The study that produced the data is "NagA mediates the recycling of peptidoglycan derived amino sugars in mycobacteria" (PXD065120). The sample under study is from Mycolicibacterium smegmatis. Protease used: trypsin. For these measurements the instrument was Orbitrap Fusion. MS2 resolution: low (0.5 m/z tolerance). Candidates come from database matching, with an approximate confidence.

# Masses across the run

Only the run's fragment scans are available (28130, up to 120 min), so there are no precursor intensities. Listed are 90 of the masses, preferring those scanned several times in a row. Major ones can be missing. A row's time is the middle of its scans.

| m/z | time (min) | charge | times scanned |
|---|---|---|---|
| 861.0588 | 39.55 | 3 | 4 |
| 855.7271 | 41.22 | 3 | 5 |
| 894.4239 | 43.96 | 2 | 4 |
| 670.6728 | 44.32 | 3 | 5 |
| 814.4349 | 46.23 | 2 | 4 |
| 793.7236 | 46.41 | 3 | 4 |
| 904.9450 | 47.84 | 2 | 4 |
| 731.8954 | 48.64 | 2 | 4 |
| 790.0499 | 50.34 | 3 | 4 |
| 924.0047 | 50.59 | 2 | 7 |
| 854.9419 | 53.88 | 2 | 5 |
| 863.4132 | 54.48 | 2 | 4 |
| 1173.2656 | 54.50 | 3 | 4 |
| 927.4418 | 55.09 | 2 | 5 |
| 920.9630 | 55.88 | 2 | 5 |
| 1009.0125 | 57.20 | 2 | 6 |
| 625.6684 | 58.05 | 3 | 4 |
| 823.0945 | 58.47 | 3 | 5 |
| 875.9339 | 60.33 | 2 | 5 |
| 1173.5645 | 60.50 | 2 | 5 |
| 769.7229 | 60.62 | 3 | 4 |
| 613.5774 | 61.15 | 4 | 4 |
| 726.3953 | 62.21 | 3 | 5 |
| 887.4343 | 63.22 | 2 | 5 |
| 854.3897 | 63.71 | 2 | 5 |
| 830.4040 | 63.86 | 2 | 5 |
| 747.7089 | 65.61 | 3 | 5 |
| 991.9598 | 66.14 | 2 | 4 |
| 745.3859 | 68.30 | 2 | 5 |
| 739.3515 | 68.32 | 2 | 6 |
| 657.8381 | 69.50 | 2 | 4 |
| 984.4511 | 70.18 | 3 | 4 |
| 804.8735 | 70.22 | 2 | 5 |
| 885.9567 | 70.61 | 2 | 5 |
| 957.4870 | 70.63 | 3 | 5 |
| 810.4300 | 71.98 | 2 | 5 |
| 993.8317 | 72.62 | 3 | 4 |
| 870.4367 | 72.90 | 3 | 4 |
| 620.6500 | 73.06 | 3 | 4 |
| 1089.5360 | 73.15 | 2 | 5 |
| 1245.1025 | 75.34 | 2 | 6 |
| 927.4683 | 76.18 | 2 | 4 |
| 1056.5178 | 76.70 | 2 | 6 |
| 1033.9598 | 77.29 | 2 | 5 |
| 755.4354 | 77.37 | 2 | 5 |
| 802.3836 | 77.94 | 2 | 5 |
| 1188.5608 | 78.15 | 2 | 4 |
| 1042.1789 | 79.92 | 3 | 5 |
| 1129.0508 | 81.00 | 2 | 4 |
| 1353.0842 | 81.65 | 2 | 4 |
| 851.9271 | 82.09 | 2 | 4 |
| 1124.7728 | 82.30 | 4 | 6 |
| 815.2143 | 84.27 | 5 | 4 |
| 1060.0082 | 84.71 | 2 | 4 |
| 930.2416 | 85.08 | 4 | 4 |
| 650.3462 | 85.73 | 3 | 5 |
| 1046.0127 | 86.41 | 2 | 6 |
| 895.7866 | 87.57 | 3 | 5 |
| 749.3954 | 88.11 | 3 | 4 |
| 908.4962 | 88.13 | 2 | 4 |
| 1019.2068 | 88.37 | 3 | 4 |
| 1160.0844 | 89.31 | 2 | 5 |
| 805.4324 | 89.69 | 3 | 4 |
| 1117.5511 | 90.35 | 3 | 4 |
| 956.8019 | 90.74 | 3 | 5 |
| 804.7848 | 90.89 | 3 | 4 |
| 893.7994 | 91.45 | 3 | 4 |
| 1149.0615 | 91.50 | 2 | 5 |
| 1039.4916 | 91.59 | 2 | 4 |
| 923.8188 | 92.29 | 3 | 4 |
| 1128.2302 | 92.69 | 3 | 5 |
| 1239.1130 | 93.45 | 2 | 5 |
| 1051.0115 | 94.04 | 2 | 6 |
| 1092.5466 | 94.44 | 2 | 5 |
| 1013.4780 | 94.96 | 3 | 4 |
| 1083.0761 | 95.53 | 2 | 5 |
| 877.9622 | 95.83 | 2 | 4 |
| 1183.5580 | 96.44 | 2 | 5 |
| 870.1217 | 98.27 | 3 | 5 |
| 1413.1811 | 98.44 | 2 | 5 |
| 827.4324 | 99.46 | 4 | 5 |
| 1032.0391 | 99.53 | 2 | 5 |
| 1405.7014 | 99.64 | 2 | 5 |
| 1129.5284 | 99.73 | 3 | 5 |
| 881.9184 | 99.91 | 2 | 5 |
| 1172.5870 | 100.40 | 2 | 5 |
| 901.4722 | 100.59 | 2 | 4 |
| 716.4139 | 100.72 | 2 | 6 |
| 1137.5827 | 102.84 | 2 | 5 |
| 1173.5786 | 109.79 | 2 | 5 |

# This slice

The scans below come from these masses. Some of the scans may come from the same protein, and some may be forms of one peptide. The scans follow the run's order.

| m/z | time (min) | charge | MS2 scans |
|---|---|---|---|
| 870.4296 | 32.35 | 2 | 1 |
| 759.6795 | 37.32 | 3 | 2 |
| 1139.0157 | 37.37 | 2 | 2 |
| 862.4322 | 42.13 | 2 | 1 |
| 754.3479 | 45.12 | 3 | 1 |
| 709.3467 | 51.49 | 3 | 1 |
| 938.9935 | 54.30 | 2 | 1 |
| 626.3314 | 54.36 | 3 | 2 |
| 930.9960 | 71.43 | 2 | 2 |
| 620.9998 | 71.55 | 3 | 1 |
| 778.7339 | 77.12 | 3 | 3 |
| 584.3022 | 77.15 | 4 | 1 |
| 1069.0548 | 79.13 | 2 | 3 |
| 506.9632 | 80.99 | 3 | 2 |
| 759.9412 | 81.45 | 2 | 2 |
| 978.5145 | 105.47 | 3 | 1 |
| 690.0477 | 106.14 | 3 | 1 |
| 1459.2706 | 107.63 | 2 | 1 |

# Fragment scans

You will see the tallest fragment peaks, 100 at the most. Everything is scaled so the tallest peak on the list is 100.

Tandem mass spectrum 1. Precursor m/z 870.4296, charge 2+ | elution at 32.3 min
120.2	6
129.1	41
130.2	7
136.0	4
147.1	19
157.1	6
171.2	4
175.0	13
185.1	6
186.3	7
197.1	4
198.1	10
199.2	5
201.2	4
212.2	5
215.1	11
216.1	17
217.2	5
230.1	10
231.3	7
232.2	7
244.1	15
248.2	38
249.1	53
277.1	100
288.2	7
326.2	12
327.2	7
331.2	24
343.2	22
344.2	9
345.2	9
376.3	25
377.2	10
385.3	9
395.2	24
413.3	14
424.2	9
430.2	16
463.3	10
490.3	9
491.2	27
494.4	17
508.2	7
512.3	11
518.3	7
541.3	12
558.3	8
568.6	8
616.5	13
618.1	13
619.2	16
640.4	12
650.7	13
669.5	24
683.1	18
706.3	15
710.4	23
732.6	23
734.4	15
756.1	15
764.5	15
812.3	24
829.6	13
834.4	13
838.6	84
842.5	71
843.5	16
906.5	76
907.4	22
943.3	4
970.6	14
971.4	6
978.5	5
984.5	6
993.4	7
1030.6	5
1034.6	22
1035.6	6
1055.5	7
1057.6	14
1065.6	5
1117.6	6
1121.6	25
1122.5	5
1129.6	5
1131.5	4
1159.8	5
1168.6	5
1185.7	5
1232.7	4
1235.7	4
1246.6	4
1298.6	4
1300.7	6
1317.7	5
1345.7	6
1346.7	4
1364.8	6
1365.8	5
Annotated peaks: y1 +K 147.1 | y2 +T 248.2 | y3 +M(ox) 395.2 | y4 +V 494.4 | y6 +SE 710.4 | y8 +PV 906.5 | y9 +K 1034.6 | y10 +S 1121.6 | y12 +DQ 1364.8 | y12(2+) 683.1 | y13(2+) +V 732.6 | b2 +FE 277.1 | b3 +V 376.3 | b4 +D 491.2 | b5 +Q 619.2 | b6 +S 706.3 | b7 +K 834.4 | b9 +PV 1030.6 | b10 +S 1117.6 | b11 +E 1246.6 | b12 +V 1345.7 | y1-H2O 129.1 | y2-H2O 230.1 | y11-NH3 1232.7 | y11-H2O(2+) 616.5 | a2 249.1 | a4 463.3 | a12 1317.7 | y8 isotope 907.4 | y9 isotope 1035.6 | y10 isotope 1122.5 | y12 isotope 1365.8
Suggested sequence: FEVDQSKPVSEVM(ox)TK
Estimated probability: 99%
Source protein: Inosine-5'-monophosphate dehydrogenase (guaB, I7G4D6)

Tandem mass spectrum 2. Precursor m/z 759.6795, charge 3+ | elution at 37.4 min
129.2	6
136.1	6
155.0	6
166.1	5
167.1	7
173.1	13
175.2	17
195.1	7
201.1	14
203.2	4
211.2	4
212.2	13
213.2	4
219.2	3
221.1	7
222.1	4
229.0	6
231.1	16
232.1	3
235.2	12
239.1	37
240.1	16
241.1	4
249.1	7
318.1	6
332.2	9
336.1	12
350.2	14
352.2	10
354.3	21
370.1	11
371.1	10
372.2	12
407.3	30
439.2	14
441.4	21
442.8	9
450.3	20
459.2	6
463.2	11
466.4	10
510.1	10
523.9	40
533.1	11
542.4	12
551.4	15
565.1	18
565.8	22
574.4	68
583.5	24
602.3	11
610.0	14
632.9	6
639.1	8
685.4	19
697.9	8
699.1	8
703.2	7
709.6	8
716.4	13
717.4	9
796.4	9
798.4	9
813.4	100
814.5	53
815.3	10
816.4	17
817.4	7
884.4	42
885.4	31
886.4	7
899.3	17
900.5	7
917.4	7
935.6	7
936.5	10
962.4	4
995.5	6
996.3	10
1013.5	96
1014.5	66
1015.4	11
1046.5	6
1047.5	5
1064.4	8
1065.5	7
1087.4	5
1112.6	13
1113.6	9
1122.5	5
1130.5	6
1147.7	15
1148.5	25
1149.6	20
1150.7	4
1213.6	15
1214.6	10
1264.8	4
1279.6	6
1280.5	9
Annotated peaks: y1 +R 175.2 | y3 +YT 439.2 | y4 +Y 602.3 | y5 +N 716.4 | y6 +P 813.4 | y6(2+) 407.3 | y7 +A 884.4 | y7(2+) 442.8 | y8 +E 1013.5 | y9 +V 1112.6 | y10 +T 1213.6 | b3 +ESH 354.3 | b6 +PHD 703.2 | b6(2+) 352.2 | b7 +I 816.4 | b8 +T 917.4 | b8(2+) 459.2 | b9 +M(ox) 1064.4 | b10(2+) +T 583.5 | b11 +V 1264.8 | b11(2+) 632.9 | y6-NH3 796.4 | y8-H2O 995.5 | b3-H2O 336.1 | b6-H2O 685.4 | b7-H2O 798.4 | b9-H2O 1046.5 | b9-H2O(2+) 523.9 | b10-H2O(2+) 574.4 | immonium Y 136.1 | y6 isotope 814.5 | b7 isotope 817.4 | y8 isotope 1014.5 | b9-H2O isotope 1047.5 | y9 isotope 1113.6 | y10 isotope 1214.6
Suggested sequence: ESHPHDITM(ox)TVEAPNYYTR
Estimated probability: 99%
Source protein: Inosine-5'-monophosphate dehydrogenase (guaB, I7G4D6)

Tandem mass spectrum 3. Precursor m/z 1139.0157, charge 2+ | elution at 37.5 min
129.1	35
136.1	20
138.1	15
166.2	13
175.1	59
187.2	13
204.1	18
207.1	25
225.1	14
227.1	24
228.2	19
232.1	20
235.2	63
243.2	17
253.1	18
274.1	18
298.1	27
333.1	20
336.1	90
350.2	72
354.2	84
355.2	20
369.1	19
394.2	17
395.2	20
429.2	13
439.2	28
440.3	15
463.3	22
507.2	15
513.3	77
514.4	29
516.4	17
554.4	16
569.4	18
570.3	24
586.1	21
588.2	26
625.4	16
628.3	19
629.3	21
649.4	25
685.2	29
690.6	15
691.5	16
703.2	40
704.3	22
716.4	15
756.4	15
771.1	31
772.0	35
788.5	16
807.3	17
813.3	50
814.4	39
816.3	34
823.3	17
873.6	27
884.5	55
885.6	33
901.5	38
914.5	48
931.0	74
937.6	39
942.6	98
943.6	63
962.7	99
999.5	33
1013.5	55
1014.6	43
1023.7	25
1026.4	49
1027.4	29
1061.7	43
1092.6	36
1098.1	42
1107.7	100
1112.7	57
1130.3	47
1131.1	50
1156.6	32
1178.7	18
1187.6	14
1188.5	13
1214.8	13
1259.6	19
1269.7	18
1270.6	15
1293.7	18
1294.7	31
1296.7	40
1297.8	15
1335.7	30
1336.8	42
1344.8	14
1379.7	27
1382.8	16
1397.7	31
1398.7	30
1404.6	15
Same neutral mass as scan 2, at another charge and at about the same time. Recurring here: scan 2's b7, y1, y3, y5, y6, y7, y8 and y9.
Annotated peaks: y1 +R 175.1 | y3 +YT 439.2 | y5 +NY 716.4 | y6 +P 813.3 | y7 +A 884.5 | y8 +E 1013.5 | y9 +V 1112.7 | y16(2+) 962.7 | b3 +ESH 354.2 | b5 +PH 588.2 | b6 +D 703.2 | b7 +I 816.3 | b3-H2O 336.1 | b5-H2O 570.3 | b6-H2O 685.2 | precursor-H2O(2+) 1130.3 | immonium Y 136.1 | b3 isotope 355.2 | b6 isotope 704.3 | y7 isotope 885.6 | y8 isotope 1014.6
Suggested sequence: ESHPHDITM(ox)TVEAPNYYTR
Estimated probability: 99%
Source protein: Inosine-5'-monophosphate dehydrogenase (guaB, I7G4D6)

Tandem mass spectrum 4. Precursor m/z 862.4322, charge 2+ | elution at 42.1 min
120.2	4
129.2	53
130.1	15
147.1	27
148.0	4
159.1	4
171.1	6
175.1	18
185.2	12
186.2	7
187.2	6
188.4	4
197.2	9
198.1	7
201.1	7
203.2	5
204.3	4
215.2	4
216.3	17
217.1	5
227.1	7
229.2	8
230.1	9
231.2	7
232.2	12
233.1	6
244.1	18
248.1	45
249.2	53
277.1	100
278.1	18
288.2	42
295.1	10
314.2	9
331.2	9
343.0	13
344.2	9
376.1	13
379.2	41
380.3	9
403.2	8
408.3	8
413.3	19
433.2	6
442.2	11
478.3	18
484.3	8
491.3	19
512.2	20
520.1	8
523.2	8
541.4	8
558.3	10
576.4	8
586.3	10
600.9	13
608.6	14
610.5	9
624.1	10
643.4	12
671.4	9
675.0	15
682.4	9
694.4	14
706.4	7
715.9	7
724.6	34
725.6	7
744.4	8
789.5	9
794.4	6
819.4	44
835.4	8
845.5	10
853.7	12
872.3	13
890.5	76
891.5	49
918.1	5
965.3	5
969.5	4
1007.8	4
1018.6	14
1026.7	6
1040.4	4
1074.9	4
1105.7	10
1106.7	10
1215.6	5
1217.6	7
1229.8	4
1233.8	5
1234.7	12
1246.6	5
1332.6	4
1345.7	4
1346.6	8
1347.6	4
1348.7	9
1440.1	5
Relative to scan 1, the neutral mass is about 15.99 Da lighter. Shared peaks include scan 1's b2, b3, b4, b6, b11, b12, y1 and y2. Moved by the same mass: that scan's y3 to 379.2, y4 to 478.3, y6 to 694.4, y8 to 890.5, y9 to 1018.6.
Annotated peaks: y1 +K 147.1 | y2 +T 248.1 | y3 +M 379.2 | y4 +V 478.3 | y6 +SE 694.4 | y8 +PV 890.5 | y9 +K 1018.6 | y10 +S 1105.7 | y11 +Q 1233.8 | y12 +D 1348.7 | y12(2+) 675.0 | y13(2+) +V 724.6 | b2 +FE 277.1 | b3 +V 376.1 | b4 +D 491.3 | b6 +QS 706.4 | b11 1246.6 | b12 +V 1345.7 | y1-H2O 129.2 | y2-H2O 230.1 | y11-H2O 1215.6 | a2 249.2 | precursor-H2O(2+) 853.7 | y3 isotope 380.3 | y8 isotope 891.5
Suggested sequence: FEVDQSKPVSEVMTK
Estimated probability: 99%
Source protein: Inosine-5'-monophosphate dehydrogenase (guaB, I7G4D6)

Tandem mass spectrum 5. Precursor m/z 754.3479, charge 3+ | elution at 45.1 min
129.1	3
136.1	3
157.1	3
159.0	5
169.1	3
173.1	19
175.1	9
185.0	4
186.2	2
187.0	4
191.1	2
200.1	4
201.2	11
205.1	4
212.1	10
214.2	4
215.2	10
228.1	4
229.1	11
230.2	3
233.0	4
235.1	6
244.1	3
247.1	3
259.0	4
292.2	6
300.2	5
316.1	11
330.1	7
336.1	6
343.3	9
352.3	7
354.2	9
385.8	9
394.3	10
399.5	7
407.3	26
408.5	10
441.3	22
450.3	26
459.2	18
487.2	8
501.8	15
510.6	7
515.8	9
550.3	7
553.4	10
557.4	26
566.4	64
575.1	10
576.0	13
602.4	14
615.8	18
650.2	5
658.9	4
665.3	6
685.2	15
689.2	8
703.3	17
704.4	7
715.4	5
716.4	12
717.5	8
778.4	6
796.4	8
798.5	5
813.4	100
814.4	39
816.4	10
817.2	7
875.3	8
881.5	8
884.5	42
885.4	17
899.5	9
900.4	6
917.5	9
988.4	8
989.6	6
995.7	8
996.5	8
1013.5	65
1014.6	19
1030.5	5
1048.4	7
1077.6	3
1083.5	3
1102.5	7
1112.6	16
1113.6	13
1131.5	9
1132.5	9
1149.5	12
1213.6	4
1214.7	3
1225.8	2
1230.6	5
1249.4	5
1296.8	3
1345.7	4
Against scan 2, the neutral mass is about 15.99 Da lighter. Shared peaks include scan 2's y4, y5, y6, y6(2+), y7, y8, y9 and y10. Moved by the same mass, divided by the ion's charge: scan 2's b9 to 1048.4, b10(2+) to 575.1.
Annotated peaks: y1 +R 175.1 | y4 +YYT 602.4 | y5 +N 716.4 | y6 +P 813.4 | y6(2+) 407.3 | y7 +A 884.5 | y8 +E 1013.5 | y9 +V 1112.6 | y10 +T 1213.6 | b3 +ESH 354.2 | b6 +PHD 703.3 | b6(2+) 352.3 | b7 +I 816.4 | b8 +T 917.5 | b8(2+) 459.2 | b9 +M 1048.4 | b10 +T 1149.5 | b10(2+) 575.1 | b12(2+) +VE 689.2 | y6-NH3 796.4 | y8-NH3 996.5 | b6-H2O 685.2 | b8-H2O 899.5 | b9-H2O 1030.5 | b10-H2O 1131.5 | b10-H2O(2+) 566.4 | b11-H2O(2+) 615.8 | b9-H2O(2+) or b14(3+) 515.8 | immonium Y 136.1 | b6 isotope 704.4 | y6 isotope 814.4 | y7 isotope 885.4 | b8-H2O isotope 900.4 | y8 isotope 1014.6 | y9 isotope 1113.6
Suggested sequence: ESHPHDITMTVEAPNYYTR
Estimated probability: 99%
Source protein: Inosine-5'-monophosphate dehydrogenase (guaB, I7G4D6)

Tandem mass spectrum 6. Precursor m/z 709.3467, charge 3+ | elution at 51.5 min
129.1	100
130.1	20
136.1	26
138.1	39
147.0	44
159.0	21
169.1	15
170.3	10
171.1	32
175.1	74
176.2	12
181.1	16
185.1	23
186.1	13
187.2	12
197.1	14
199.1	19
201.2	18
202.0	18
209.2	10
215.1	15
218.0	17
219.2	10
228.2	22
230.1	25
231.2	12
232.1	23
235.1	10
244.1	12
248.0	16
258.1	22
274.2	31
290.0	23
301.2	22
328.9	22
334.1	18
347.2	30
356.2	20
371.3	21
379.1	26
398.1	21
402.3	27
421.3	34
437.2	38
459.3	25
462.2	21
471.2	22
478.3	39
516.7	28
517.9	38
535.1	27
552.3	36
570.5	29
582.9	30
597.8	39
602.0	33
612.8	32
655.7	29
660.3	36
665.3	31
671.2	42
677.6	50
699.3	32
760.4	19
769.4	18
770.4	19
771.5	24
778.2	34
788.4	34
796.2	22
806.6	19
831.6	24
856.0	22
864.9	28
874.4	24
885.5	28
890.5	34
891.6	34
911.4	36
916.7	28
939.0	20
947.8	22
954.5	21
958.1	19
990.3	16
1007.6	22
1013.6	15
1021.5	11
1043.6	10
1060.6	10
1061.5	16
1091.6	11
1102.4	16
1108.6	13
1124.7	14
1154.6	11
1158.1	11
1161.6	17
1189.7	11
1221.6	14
Against scan 4, this peptide measures about 402.17 Da heavier. Shared peaks include that scan's y1, y2, y3, y4 and y8. Moved by the same mass: scan 4's b3 to 778.2 (b6 here), b6 to 1108.6 (b9 here).
Annotated peaks: y1 +K 147.0 | y2 +T 248.0 | y3 +M 379.1 | y4 +V 478.3 | y8 890.5 | y17(3+) 671.2 | b3(2+) +DMR 202.0 | b6 +FEV 778.2 | b8 +DQ 1021.5 | b9 +S 1108.6 | b15(2+) 874.4 | y1-H2O 129.1 | b13(2+) or b6-H2O 760.4
Suggested sequence: DMRFEVDQSKPVSEVMTK
Estimated probability: 99%
Source protein: Inosine-5'-monophosphate dehydrogenase (guaB, I7G4D6)

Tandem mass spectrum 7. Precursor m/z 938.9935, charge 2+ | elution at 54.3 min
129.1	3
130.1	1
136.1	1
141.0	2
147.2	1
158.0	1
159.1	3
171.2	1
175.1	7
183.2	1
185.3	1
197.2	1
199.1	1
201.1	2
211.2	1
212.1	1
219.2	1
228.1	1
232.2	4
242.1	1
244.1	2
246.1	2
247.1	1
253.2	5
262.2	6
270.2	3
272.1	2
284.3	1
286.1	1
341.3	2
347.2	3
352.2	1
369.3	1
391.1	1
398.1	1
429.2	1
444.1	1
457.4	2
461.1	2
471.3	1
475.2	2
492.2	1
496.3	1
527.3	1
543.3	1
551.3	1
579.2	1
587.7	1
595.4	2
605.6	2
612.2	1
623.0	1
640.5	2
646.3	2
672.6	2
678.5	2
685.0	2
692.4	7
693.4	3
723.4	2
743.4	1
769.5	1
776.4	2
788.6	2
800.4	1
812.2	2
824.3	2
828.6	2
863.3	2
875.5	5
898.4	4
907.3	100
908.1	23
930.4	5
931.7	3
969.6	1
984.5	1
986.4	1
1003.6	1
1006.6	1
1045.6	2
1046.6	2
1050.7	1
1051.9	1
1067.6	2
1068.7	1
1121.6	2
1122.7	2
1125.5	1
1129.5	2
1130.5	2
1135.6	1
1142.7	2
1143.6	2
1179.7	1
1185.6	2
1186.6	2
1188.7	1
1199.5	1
Annotated peaks: y1 +R 175.1 | y2 +S 262.2 | y6 692.4 | b2 +LR 270.2 | b6 678.5 | b2-NH3 253.2 | y6 isotope 693.4
Suggested sequence: LRVPLVSSAM(ox)DTVTESR
Estimated probability: 99%
Source protein: Inosine-5'-monophosphate dehydrogenase (guaB, I7G4D6)

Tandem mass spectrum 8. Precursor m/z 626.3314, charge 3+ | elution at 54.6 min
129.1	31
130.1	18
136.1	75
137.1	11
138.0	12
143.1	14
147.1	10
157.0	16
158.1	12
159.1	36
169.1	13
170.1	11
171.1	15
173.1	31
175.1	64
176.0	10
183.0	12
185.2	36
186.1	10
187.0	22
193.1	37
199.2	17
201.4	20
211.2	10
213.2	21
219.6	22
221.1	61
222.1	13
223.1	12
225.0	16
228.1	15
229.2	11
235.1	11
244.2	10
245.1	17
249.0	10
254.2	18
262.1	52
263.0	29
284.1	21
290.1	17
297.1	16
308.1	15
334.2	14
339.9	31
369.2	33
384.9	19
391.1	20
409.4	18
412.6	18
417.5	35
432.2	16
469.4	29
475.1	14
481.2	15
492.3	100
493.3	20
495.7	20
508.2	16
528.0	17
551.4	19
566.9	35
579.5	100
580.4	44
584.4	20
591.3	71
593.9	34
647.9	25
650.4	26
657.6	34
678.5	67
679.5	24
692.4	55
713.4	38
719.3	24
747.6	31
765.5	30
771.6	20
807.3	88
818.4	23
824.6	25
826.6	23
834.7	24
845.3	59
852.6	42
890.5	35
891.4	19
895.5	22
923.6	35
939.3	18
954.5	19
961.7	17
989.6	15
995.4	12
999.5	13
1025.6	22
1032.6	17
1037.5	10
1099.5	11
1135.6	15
The same neutral mass as scan 7, in a different charge state and at about the same time. Recurring here: that scan's b6, y1, y2 and y6.
Annotated peaks: y1 +R 175.1 | y2 +S 262.1 | y3 +E 391.1 | y4 +T 492.3 | y5 +V 591.3 | y6 +T 692.4 | y7 +D 807.3 | y8 +M(ox) 954.5 | y9 +A 1025.6 | b2(2+) +LR 136.1 | b3 +V 369.2 | b3(2+) 185.2 | b5 +PL 579.5 | b6 +V 678.5 | b6(2+) 339.9 | b7 +S 765.5 | b8 +S 852.6 | b9 +A 923.6 | y2-H2O 244.2 | y2-NH3 245.1 | a5 551.4 | y4 isotope 493.3 | b5 isotope 580.4 | b6 isotope 679.5
Suggested sequence: LRVPLVSSAM(ox)DTVTESR
Estimated probability: 99%
Source protein: Inosine-5'-monophosphate dehydrogenase (guaB, I7G4D6)

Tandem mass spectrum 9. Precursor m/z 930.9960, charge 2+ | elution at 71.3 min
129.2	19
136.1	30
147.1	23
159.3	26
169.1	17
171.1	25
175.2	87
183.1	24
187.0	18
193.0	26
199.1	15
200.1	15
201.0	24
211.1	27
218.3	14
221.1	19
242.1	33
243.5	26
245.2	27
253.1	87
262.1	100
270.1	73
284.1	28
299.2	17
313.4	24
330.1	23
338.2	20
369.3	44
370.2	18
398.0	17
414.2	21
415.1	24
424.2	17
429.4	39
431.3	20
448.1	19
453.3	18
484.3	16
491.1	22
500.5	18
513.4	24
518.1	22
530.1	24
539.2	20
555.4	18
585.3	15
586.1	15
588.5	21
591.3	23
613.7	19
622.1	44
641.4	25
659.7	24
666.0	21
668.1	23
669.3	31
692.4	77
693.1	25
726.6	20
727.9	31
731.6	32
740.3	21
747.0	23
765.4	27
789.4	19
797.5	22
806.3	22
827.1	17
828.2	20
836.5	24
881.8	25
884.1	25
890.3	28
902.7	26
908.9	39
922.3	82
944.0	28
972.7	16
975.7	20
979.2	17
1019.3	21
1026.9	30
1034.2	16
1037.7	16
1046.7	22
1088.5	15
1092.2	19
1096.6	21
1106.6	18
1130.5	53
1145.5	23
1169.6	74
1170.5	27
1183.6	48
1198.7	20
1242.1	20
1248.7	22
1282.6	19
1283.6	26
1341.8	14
Relative to scan 8, this peptide measures about 15.99 Da lighter. Shared peaks include scan 8's b3, b7, y1, y2, y5 and y6.
Annotated peaks: y1 +R 175.2 | y2 +S 262.1 | y5 +VTE 591.3 | y6 +T 692.4 | y10 1096.6 | y11 +S 1183.6 | y12 +V 1282.6 | y14(2+) +PL 747.0 | b2 +LR 270.1 | b3 +V 369.3 | b7 765.4 | b11 1169.6 | b2-NH3 253.1 | a2 242.1 | precursor-H2O(2+) 922.3 | b11 isotope 1170.5
Suggested sequence: LRVPLVSSAMDTVTESR
Estimated probability: 99%
Source protein: Inosine-5'-monophosphate dehydrogenase (guaB, I7G4D6)

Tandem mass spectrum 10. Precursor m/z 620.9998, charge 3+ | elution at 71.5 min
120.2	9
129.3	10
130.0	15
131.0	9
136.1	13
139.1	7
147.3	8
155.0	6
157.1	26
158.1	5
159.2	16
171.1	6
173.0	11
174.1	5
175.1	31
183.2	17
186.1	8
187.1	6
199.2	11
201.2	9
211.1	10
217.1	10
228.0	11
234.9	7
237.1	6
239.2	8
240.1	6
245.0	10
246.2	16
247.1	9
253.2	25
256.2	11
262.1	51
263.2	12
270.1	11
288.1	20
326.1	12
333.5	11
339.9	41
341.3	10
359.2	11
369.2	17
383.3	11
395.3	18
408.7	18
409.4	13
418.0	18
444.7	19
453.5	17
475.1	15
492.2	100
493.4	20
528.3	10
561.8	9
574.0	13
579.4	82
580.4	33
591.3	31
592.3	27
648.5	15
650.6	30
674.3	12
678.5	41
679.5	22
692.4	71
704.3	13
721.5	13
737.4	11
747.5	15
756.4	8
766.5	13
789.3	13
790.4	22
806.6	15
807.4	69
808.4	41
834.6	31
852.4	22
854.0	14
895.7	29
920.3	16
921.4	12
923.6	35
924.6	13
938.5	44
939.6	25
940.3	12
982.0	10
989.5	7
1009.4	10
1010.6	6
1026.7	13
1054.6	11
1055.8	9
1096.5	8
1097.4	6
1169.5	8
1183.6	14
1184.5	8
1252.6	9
The same neutral mass as scan 9, at another charge and at about the same time. Recurring here: that scan's b3, b11, y1, y2, y5, y6, y10 and y11.
Annotated peaks: y1 +R 175.1 | y2 +S 262.1 | y4 +TE 492.2 | y5 +V 591.3 | y6 +T 692.4 | y7 +D 807.4 | y8 +M 938.5 | y9 +A 1009.4 | y10 +S 1096.5 | y11 +S 1183.6 | b2 +LR 270.1 | b3 +V 369.2 | b5 +PL 579.4 | b6 +V 678.5 | b6(2+) 339.9 | b7(2+) +S 383.3 | b9 +SA 923.6 | b10 +M 1054.6 | b11 +D 1169.5 | y7-NH3 790.4 | b2-NH3 253.2 | b8-H2O(2+) 418.0 | a3 341.3 | y4 isotope 493.4 | b5 isotope 580.4 | b6 isotope 679.5 | y7 isotope 808.4 | b9 isotope 924.6 | y8 isotope 939.6 | y9 isotope 1010.6 | y10 isotope 1097.4 | y11 isotope 1184.5
Suggested sequence: LRVPLVSSAMDTVTESR
Estimated probability: 99%
Source protein: Inosine-5'-monophosphate dehydrogenase (guaB, I7G4D6)

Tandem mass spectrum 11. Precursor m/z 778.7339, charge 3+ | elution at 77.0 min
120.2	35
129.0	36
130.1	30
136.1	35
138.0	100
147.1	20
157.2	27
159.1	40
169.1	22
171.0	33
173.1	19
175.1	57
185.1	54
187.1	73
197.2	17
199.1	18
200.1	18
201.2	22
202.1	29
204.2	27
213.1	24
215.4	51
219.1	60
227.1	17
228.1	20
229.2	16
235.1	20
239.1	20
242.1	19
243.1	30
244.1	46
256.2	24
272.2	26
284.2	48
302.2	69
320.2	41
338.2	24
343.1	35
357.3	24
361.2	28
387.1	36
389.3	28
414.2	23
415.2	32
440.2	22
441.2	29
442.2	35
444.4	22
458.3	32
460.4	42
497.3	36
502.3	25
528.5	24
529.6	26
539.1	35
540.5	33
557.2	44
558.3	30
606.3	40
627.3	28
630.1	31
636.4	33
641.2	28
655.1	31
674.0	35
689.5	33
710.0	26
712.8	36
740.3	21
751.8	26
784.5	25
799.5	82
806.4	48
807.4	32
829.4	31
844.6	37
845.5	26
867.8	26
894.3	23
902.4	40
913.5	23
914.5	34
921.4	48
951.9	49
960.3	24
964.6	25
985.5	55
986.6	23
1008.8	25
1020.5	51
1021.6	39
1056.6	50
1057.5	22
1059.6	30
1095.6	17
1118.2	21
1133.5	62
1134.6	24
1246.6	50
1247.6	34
Annotated peaks: y1 +R 175.1 | y4 +AHN 497.3 | y7 +TAH 806.4 | y8 +D 921.4 | y9 +V 1020.5 | y10 +I 1133.5 | y11 +L 1246.6 | y16(2+) 844.6 | y17(2+) +D 902.4 | y18(2+) +V 951.9 | b2 +AM(ox) 219.1 | b3 +T 320.2 | y2-NH3 272.2 | b4-H2O 415.2 | y7 isotope 807.4 | y9 isotope 1021.6 | y10 isotope 1134.6 | y11 isotope 1247.6
Suggested sequence: AM(ox)TLVDAGVDVLIVDTAHAHNR
Estimated probability: 99%
Source protein: Inosine-5'-monophosphate dehydrogenase (guaB, I7G4D6)

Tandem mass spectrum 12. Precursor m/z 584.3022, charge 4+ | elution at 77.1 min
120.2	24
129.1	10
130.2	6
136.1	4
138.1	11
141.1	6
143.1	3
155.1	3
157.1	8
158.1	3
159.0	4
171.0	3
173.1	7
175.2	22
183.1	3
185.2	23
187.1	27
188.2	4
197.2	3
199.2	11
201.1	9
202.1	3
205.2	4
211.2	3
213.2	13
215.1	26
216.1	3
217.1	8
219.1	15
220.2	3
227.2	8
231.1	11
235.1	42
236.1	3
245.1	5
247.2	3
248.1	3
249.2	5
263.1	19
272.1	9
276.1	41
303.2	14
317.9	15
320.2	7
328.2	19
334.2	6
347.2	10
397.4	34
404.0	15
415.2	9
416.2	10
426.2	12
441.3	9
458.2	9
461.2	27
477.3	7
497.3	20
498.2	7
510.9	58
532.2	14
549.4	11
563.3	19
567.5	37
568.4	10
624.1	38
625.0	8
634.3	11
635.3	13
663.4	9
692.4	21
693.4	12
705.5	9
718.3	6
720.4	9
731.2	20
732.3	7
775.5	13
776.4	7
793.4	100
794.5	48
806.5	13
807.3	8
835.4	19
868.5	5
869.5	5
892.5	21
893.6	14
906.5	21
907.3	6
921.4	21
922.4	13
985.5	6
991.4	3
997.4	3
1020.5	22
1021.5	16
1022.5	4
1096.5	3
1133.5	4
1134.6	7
The same neutral mass as scan 11, at another charge and at about the same time. Shared peaks include scan 11's b2, b3, y1, y4, y7, y8, y9 and y10.
Annotated peaks: y1 +R 175.2 | y3 +HN 426.2 | y4 +A 497.3 | y4(2+) 249.2 | y5 +H 634.3 | y5(2+) 317.9 | y6 +A 705.5 | y7 +T 806.5 | y7(2+) 404.0 | y8 +D 921.4 | y8(2+) 461.2 | y9 +V 1020.5 | y9(2+) 510.9 | y10 +I 1133.5 | y10(2+) 567.5 | y11(2+) +L 624.1 | y13(2+) +DV 731.2 | b2 +AM(ox) 219.1 | b3 +T 320.2 | b5 +LV 532.2 | b7 +DA 718.3 | b8 +G 775.5 | y2-NH3 272.1 | b2-H2O 201.1 | b4-H2O 415.2 | y4 isotope 498.2 | b8 isotope 776.4 | y7 isotope 807.3 | y8 isotope 922.4 | y9 isotope 1021.5
Suggested sequence: AM(ox)TLVDAGVDVLIVDTAHAHNR
Estimated probability: 99%
Source protein: Inosine-5'-monophosphate dehydrogenase (guaB, I7G4D6)

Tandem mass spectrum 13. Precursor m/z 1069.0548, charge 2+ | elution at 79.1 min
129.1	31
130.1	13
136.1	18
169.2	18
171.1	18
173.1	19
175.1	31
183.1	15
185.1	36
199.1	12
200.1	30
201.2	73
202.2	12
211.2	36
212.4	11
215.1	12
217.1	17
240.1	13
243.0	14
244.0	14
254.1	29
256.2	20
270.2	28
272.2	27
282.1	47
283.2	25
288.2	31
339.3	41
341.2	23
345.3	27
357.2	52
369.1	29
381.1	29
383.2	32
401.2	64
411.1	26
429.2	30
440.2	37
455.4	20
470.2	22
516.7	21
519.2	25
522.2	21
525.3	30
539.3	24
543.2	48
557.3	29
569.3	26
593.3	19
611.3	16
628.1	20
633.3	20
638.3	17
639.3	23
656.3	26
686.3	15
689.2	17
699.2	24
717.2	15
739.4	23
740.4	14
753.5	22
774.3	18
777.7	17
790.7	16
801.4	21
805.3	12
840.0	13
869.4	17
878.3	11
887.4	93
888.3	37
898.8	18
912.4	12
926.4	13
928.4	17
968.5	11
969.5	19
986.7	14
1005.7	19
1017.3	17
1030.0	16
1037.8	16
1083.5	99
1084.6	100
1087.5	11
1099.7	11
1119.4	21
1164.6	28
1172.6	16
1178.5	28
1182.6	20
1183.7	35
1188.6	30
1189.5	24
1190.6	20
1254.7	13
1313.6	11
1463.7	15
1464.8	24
Annotated peaks: y3 +PTK 345.3 | y7 689.2 | y9 +PT 887.4 | y11 +PV 1083.5 | y12 +V 1182.6 | y15 +PIA 1463.7 | b2 +SI 201.2 | b3 +A 272.2 | b4 +E 401.2 | y1-H2O 129.1 | y10-H2O 968.5 | y12-H2O 1164.6 | b2-H2O 183.1 | b3-H2O 254.1 | b4-H2O 383.2 | b5-H2O 470.2 | b7-H2O 656.3 | b8-H2O 753.5 | a2 173.1 | b6-H2O or y5-H2O 557.3 | y9-H2O or y18(2+) 869.4 | y10-NH3 or y20(2+) 969.5 | y9 isotope 888.3
Suggested sequence: SIAESSVPIAVPVPTGGDDPTK
Estimated probability: 99%
Source protein: Inosine-5'-monophosphate dehydrogenase (guaB, I7G4D6)

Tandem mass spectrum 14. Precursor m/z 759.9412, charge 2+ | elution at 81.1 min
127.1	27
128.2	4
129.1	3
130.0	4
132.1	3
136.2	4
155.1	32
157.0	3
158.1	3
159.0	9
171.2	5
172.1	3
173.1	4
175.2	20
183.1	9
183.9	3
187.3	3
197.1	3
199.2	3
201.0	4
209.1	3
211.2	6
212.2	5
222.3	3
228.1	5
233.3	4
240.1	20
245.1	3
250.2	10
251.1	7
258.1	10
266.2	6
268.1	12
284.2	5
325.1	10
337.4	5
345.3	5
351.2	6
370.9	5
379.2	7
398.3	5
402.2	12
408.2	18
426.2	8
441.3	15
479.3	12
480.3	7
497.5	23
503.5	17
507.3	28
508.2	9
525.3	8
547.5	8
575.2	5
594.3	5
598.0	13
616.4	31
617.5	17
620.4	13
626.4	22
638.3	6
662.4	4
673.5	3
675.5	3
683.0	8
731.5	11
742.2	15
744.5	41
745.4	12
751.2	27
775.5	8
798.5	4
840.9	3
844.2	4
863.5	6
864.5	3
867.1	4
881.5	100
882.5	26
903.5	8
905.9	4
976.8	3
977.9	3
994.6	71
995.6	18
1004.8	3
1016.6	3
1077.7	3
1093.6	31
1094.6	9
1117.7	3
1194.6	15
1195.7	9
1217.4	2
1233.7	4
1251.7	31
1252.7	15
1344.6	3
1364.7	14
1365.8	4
Annotated peaks: y1 +R 175.2 | y3 +GL 345.3 | y4 +G 402.2 | y5 +T 503.5 | y6 +L 616.4 | y7 +Q 744.5 | y8 +H 881.5 | y8(2+) 441.3 | y9 +I 994.6 | y10 +V 1093.6 | y10(2+) 547.5 | y11 +T 1194.6 | y11(2+) 598.0 | y12 +G 1251.7 | y12(2+) 626.4 | y13 +L 1364.7 | y13(2+) 683.0 | y14(2+) +P 731.5 | b2 +GP 155.1 | b3 +L 268.1 | b4 +G 325.1 | b5 +T 426.2 | b6 +V 525.3 | b7 +I 638.3 | b8 +H 775.5 | b9 +Q 903.5 | b10 +L 1016.6 | b11 +T 1117.7 | y1-H2O 157.0 | y8-H2O 863.5 | y12-H2O 1233.7 | b3-H2O 250.2 | b5-H2O 408.2 | b6-H2O 507.3 | b7-H2O 620.4 | a2 127.1 | a3 240.1 | a5 398.3 | precursor-H2O(2+) 751.2 | b6-H2O isotope 508.2 | y7 isotope 745.4 | y8 isotope 882.5 | y9 isotope 995.6 | y10 isotope 1094.6 | y11 isotope 1195.7 | y12 isotope 1252.7 | y13 isotope 1365.8
Suggested sequence: GPLGTVIHQLTGGLR
Estimated probability: 99%
Source protein: Inosine-5'-monophosphate dehydrogenase (guaB, I7G4D6)

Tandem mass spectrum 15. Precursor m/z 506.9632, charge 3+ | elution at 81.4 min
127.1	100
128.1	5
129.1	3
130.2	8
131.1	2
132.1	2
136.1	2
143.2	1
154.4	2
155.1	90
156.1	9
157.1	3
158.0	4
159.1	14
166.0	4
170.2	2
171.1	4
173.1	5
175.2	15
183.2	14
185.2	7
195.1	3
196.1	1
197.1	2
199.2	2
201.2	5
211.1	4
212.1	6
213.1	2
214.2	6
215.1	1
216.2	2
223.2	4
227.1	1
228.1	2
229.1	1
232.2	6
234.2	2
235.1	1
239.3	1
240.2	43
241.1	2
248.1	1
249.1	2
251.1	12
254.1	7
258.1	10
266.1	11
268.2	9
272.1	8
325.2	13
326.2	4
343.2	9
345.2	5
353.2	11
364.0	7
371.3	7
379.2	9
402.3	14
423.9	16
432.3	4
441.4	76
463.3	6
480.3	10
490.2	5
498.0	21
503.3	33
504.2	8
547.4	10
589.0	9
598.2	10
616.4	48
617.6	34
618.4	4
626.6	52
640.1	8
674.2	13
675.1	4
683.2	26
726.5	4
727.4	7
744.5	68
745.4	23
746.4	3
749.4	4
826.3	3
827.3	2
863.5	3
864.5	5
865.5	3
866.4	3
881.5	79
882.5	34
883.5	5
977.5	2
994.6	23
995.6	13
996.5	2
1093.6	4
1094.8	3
Same neutral mass as scan 14, at another charge and at about the same time. The peaks in common include that scan's y8, y8(2+), y9, y10, y10(2+), y11(2+), y12(2+) and y13(2+).
Annotated peaks: y1 +R 175.2 | y3 +GL 345.2 | y4 +G 402.3 | y5 +T 503.3 | y6 +L 616.4 | y7 +Q 744.5 | y8 +H 881.5 | y8(2+) 441.4 | y9 +I 994.6 | y9(2+) 498.0 | y10 +V 1093.6 | y10(2+) 547.4 | y11(2+) +T 598.2 | y12(2+) +G 626.6 | y13(2+) +L 683.2 | b2 +GP 155.1 | b3 +L 268.2 | b4 +G 325.2 | y7-H2O 726.5 | y7-NH3 727.4 | y8-H2O 863.5 | y8-NH3 864.5 | y9-NH3 977.5 | y11-H2O(2+) 589.0 | b3-NH3 251.1 | b8-H2O(2+) 379.2 | a2 127.1 | a3 240.2 | y5 isotope 504.2 | y7 isotope 745.4 | y8-NH3 isotope 865.5 | y8 isotope 882.5 | y9 isotope 995.6 | y10 isotope 1094.8
Suggested sequence: GPLGTVIHQLTGGLR
Estimated probability: 98%
Source protein: Inosine-5'-monophosphate dehydrogenase (guaB, I7G4D6)

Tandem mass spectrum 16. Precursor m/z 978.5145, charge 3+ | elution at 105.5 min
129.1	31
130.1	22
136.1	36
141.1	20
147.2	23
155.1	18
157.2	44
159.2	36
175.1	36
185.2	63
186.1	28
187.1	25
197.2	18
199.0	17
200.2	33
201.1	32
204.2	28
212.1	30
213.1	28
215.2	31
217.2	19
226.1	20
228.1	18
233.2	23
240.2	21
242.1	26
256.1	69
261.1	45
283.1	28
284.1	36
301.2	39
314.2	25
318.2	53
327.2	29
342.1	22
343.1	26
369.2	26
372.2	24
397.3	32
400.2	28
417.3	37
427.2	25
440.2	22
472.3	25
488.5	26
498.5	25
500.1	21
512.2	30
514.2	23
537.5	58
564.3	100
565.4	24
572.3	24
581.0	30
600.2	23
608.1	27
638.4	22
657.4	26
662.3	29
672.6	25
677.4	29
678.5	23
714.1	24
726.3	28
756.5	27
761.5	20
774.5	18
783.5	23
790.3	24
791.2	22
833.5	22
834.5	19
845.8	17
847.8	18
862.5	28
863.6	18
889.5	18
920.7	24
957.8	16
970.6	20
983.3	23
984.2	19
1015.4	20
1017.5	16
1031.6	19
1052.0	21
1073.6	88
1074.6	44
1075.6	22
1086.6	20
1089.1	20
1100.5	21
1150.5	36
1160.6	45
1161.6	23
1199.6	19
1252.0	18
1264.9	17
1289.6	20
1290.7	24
Annotated peaks: y1 +K 147.2 | y2 +G 204.2 | y3 +N 318.2 | y4 +V 417.3 | y5 +F 564.3 | y6 +I 677.4 | y10 1073.6 | y10(2+) 537.5 | y11 +S 1160.6 | y11(2+) 581.0 | y12 +E 1289.6 | b2 +AL 185.2 | b3 +A 256.1 | b4 +A 327.2 | b12 1031.6 | y1-H2O 129.1 | y4-NH3 400.2 | b22-H2O(2+) 970.6 | a2 157.2 | a3 or b6(2+) 228.1 | y5 isotope 565.4 | y10 isotope 1074.6 | y11 isotope 1161.6
Suggested sequence: ALAAGASTAM(ox)LGSLLAGTAESPGELIFVNGK
Estimated probability: 99%
Source protein: Inosine-5'-monophosphate dehydrogenase (guaB, I7G4D6)

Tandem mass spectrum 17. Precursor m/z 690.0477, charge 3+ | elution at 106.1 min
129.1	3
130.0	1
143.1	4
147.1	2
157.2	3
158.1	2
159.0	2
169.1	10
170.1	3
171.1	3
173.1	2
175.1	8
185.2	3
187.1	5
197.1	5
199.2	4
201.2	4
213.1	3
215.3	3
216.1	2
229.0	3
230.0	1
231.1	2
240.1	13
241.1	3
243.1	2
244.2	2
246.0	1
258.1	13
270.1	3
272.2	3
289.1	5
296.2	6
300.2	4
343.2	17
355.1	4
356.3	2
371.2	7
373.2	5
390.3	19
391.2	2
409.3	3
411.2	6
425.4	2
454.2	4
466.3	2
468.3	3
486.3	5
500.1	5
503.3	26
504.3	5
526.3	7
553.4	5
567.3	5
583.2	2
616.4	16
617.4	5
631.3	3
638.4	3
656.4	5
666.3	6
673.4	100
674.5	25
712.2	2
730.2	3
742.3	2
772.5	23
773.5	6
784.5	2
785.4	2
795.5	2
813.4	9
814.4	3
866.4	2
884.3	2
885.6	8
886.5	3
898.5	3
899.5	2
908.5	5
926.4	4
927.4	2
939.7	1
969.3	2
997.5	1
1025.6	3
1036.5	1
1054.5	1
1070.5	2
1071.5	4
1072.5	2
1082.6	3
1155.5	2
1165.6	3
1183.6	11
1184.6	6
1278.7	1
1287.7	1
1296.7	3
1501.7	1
Annotated peaks: y1 +R 175.1 | y2 +N 289.1 | y3 +T 390.3 | y4 +I 503.3 | y5 +I 616.4 | y6 +G 673.4 | y7 +V 772.5 | y8 +L 885.6 | y10 +GE 1071.5 | y12 +DT 1287.7 | b2 +IS 201.2 | b3 +G 258.1 | b4 +L 371.2 | b5 +P 468.3 | b6 +V 567.3 | b12 1183.6 | b13 +L 1296.7 | y1-H2O 157.2 | y2-NH3 272.2 | y3-NH3 373.2 | y4-NH3 486.3 | y6-NH3 656.4 | b3-H2O 240.1 | b12-H2O 1165.6 | a2 173.1 | a4 343.2 | a7 638.4 | y3 isotope 391.2 | y4 isotope 504.3 | y5 isotope 617.4 | y6 isotope 674.5 | y7 isotope 773.5 | y8 isotope 886.5 | y10 isotope 1072.5 | b12 isotope 1184.6
Suggested sequence: ISGLPVVDDTGELVGIITNR
Estimated probability: 99%
Source protein: Inosine-5'-monophosphate dehydrogenase (guaB, I7G4D6)

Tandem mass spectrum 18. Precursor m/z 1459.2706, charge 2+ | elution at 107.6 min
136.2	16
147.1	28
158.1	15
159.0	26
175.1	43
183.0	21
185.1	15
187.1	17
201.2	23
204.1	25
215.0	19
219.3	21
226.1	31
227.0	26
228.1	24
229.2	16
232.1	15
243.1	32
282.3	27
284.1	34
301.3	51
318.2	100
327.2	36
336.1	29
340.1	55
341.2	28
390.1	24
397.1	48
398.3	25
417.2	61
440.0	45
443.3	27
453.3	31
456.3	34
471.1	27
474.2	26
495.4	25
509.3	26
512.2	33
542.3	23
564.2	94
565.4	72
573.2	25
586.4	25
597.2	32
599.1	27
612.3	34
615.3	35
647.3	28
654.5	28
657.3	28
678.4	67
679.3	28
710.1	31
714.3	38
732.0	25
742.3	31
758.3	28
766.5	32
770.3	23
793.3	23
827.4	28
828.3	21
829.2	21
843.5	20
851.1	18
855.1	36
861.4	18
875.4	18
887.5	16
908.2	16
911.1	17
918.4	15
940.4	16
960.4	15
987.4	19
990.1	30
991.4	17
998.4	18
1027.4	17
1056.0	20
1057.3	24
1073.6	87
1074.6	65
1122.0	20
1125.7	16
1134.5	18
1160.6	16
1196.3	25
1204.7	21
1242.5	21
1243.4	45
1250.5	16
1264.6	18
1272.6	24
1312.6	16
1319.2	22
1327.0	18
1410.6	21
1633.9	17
Compared with scan 16, this peptide measures about 16.00 Da lighter. The peaks in common include that scan's b4, y1, y2, y3, y4, y5, y10 and y11.
Annotated peaks: y1 +K 147.1 | y2 +G 204.1 | y3 +N 318.2 | y4 +V 417.2 | y5 +F 564.2 | y10 1073.6 | y11 +S 1160.6 | b2 +AL 185.1 | b4 +AA 327.2 | b7 +GAS 542.3 | b9 +TA 714.3 | y2-NH3 187.1 | y12-NH3 1272.6 | b10-H2O 827.4 | b11-H2O 940.4 | a8 615.3 | y10 isotope 1074.6
Suggested sequence: ALAAGASTAMLGSLLAGTAESPGELIFVNGK
Estimated probability: 90%
Source protein: Inosine-5'-monophosphate dehydrogenase (guaB, I7G4D6)

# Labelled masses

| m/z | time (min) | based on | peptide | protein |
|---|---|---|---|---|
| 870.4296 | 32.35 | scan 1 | FEVDQSKPVSEVM(ox)TK | guaB |
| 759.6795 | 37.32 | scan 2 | ESHPHDITM(ox)TVEAPNYYTR | guaB |
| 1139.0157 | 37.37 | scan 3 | ESHPHDITM(ox)TVEAPNYYTR | guaB |
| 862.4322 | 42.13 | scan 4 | FEVDQSKPVSEVMTK | guaB |
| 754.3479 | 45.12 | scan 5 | ESHPHDITMTVEAPNYYTR | guaB |
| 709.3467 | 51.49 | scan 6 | DMRFEVDQSKPVSEVMTK | guaB |
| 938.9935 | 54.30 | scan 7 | LRVPLVSSAM(ox)DTVTESR | guaB |
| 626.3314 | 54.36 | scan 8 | LRVPLVSSAM(ox)DTVTESR | guaB |
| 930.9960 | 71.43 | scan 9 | LRVPLVSSAMDTVTESR | guaB |
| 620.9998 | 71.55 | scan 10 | LRVPLVSSAMDTVTESR | guaB |
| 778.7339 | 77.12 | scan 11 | AM(ox)TLVDAGVDVLIVDTAHAHNR | guaB |
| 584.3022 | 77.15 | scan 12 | AM(ox)TLVDAGVDVLIVDTAHAHNR | guaB |
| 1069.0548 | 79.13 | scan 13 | SIAESSVPIAVPVPTGGDDPTK | guaB |
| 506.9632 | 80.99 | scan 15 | GPLGTVIHQLTGGLR | guaB |
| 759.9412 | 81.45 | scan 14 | GPLGTVIHQLTGGLR | guaB |
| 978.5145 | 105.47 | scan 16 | ALAAGASTAM(ox)LGSLLAGTAESPGELIFVNGK | guaB |
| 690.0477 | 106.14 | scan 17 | ISGLPVVDDTGELVGIITNR | guaB |
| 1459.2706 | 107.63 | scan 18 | ALAAGASTAMLGSLLAGTAESPGELIFVNGK | guaB |

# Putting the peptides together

- Scans 1, 2, 3, 4, 5, 6, 7, 8, 9, 10, 11, 12, 13, 14, 15, 16, 17 and 18: 9 peptides of Inosine-5'-monophosphate dehydrogenase (guaB, I7G4D6). These scans cover residues 53-74, 111-127, 189-226, 304-325, 421-451, 503-517 and 546-564 of its 564 residues.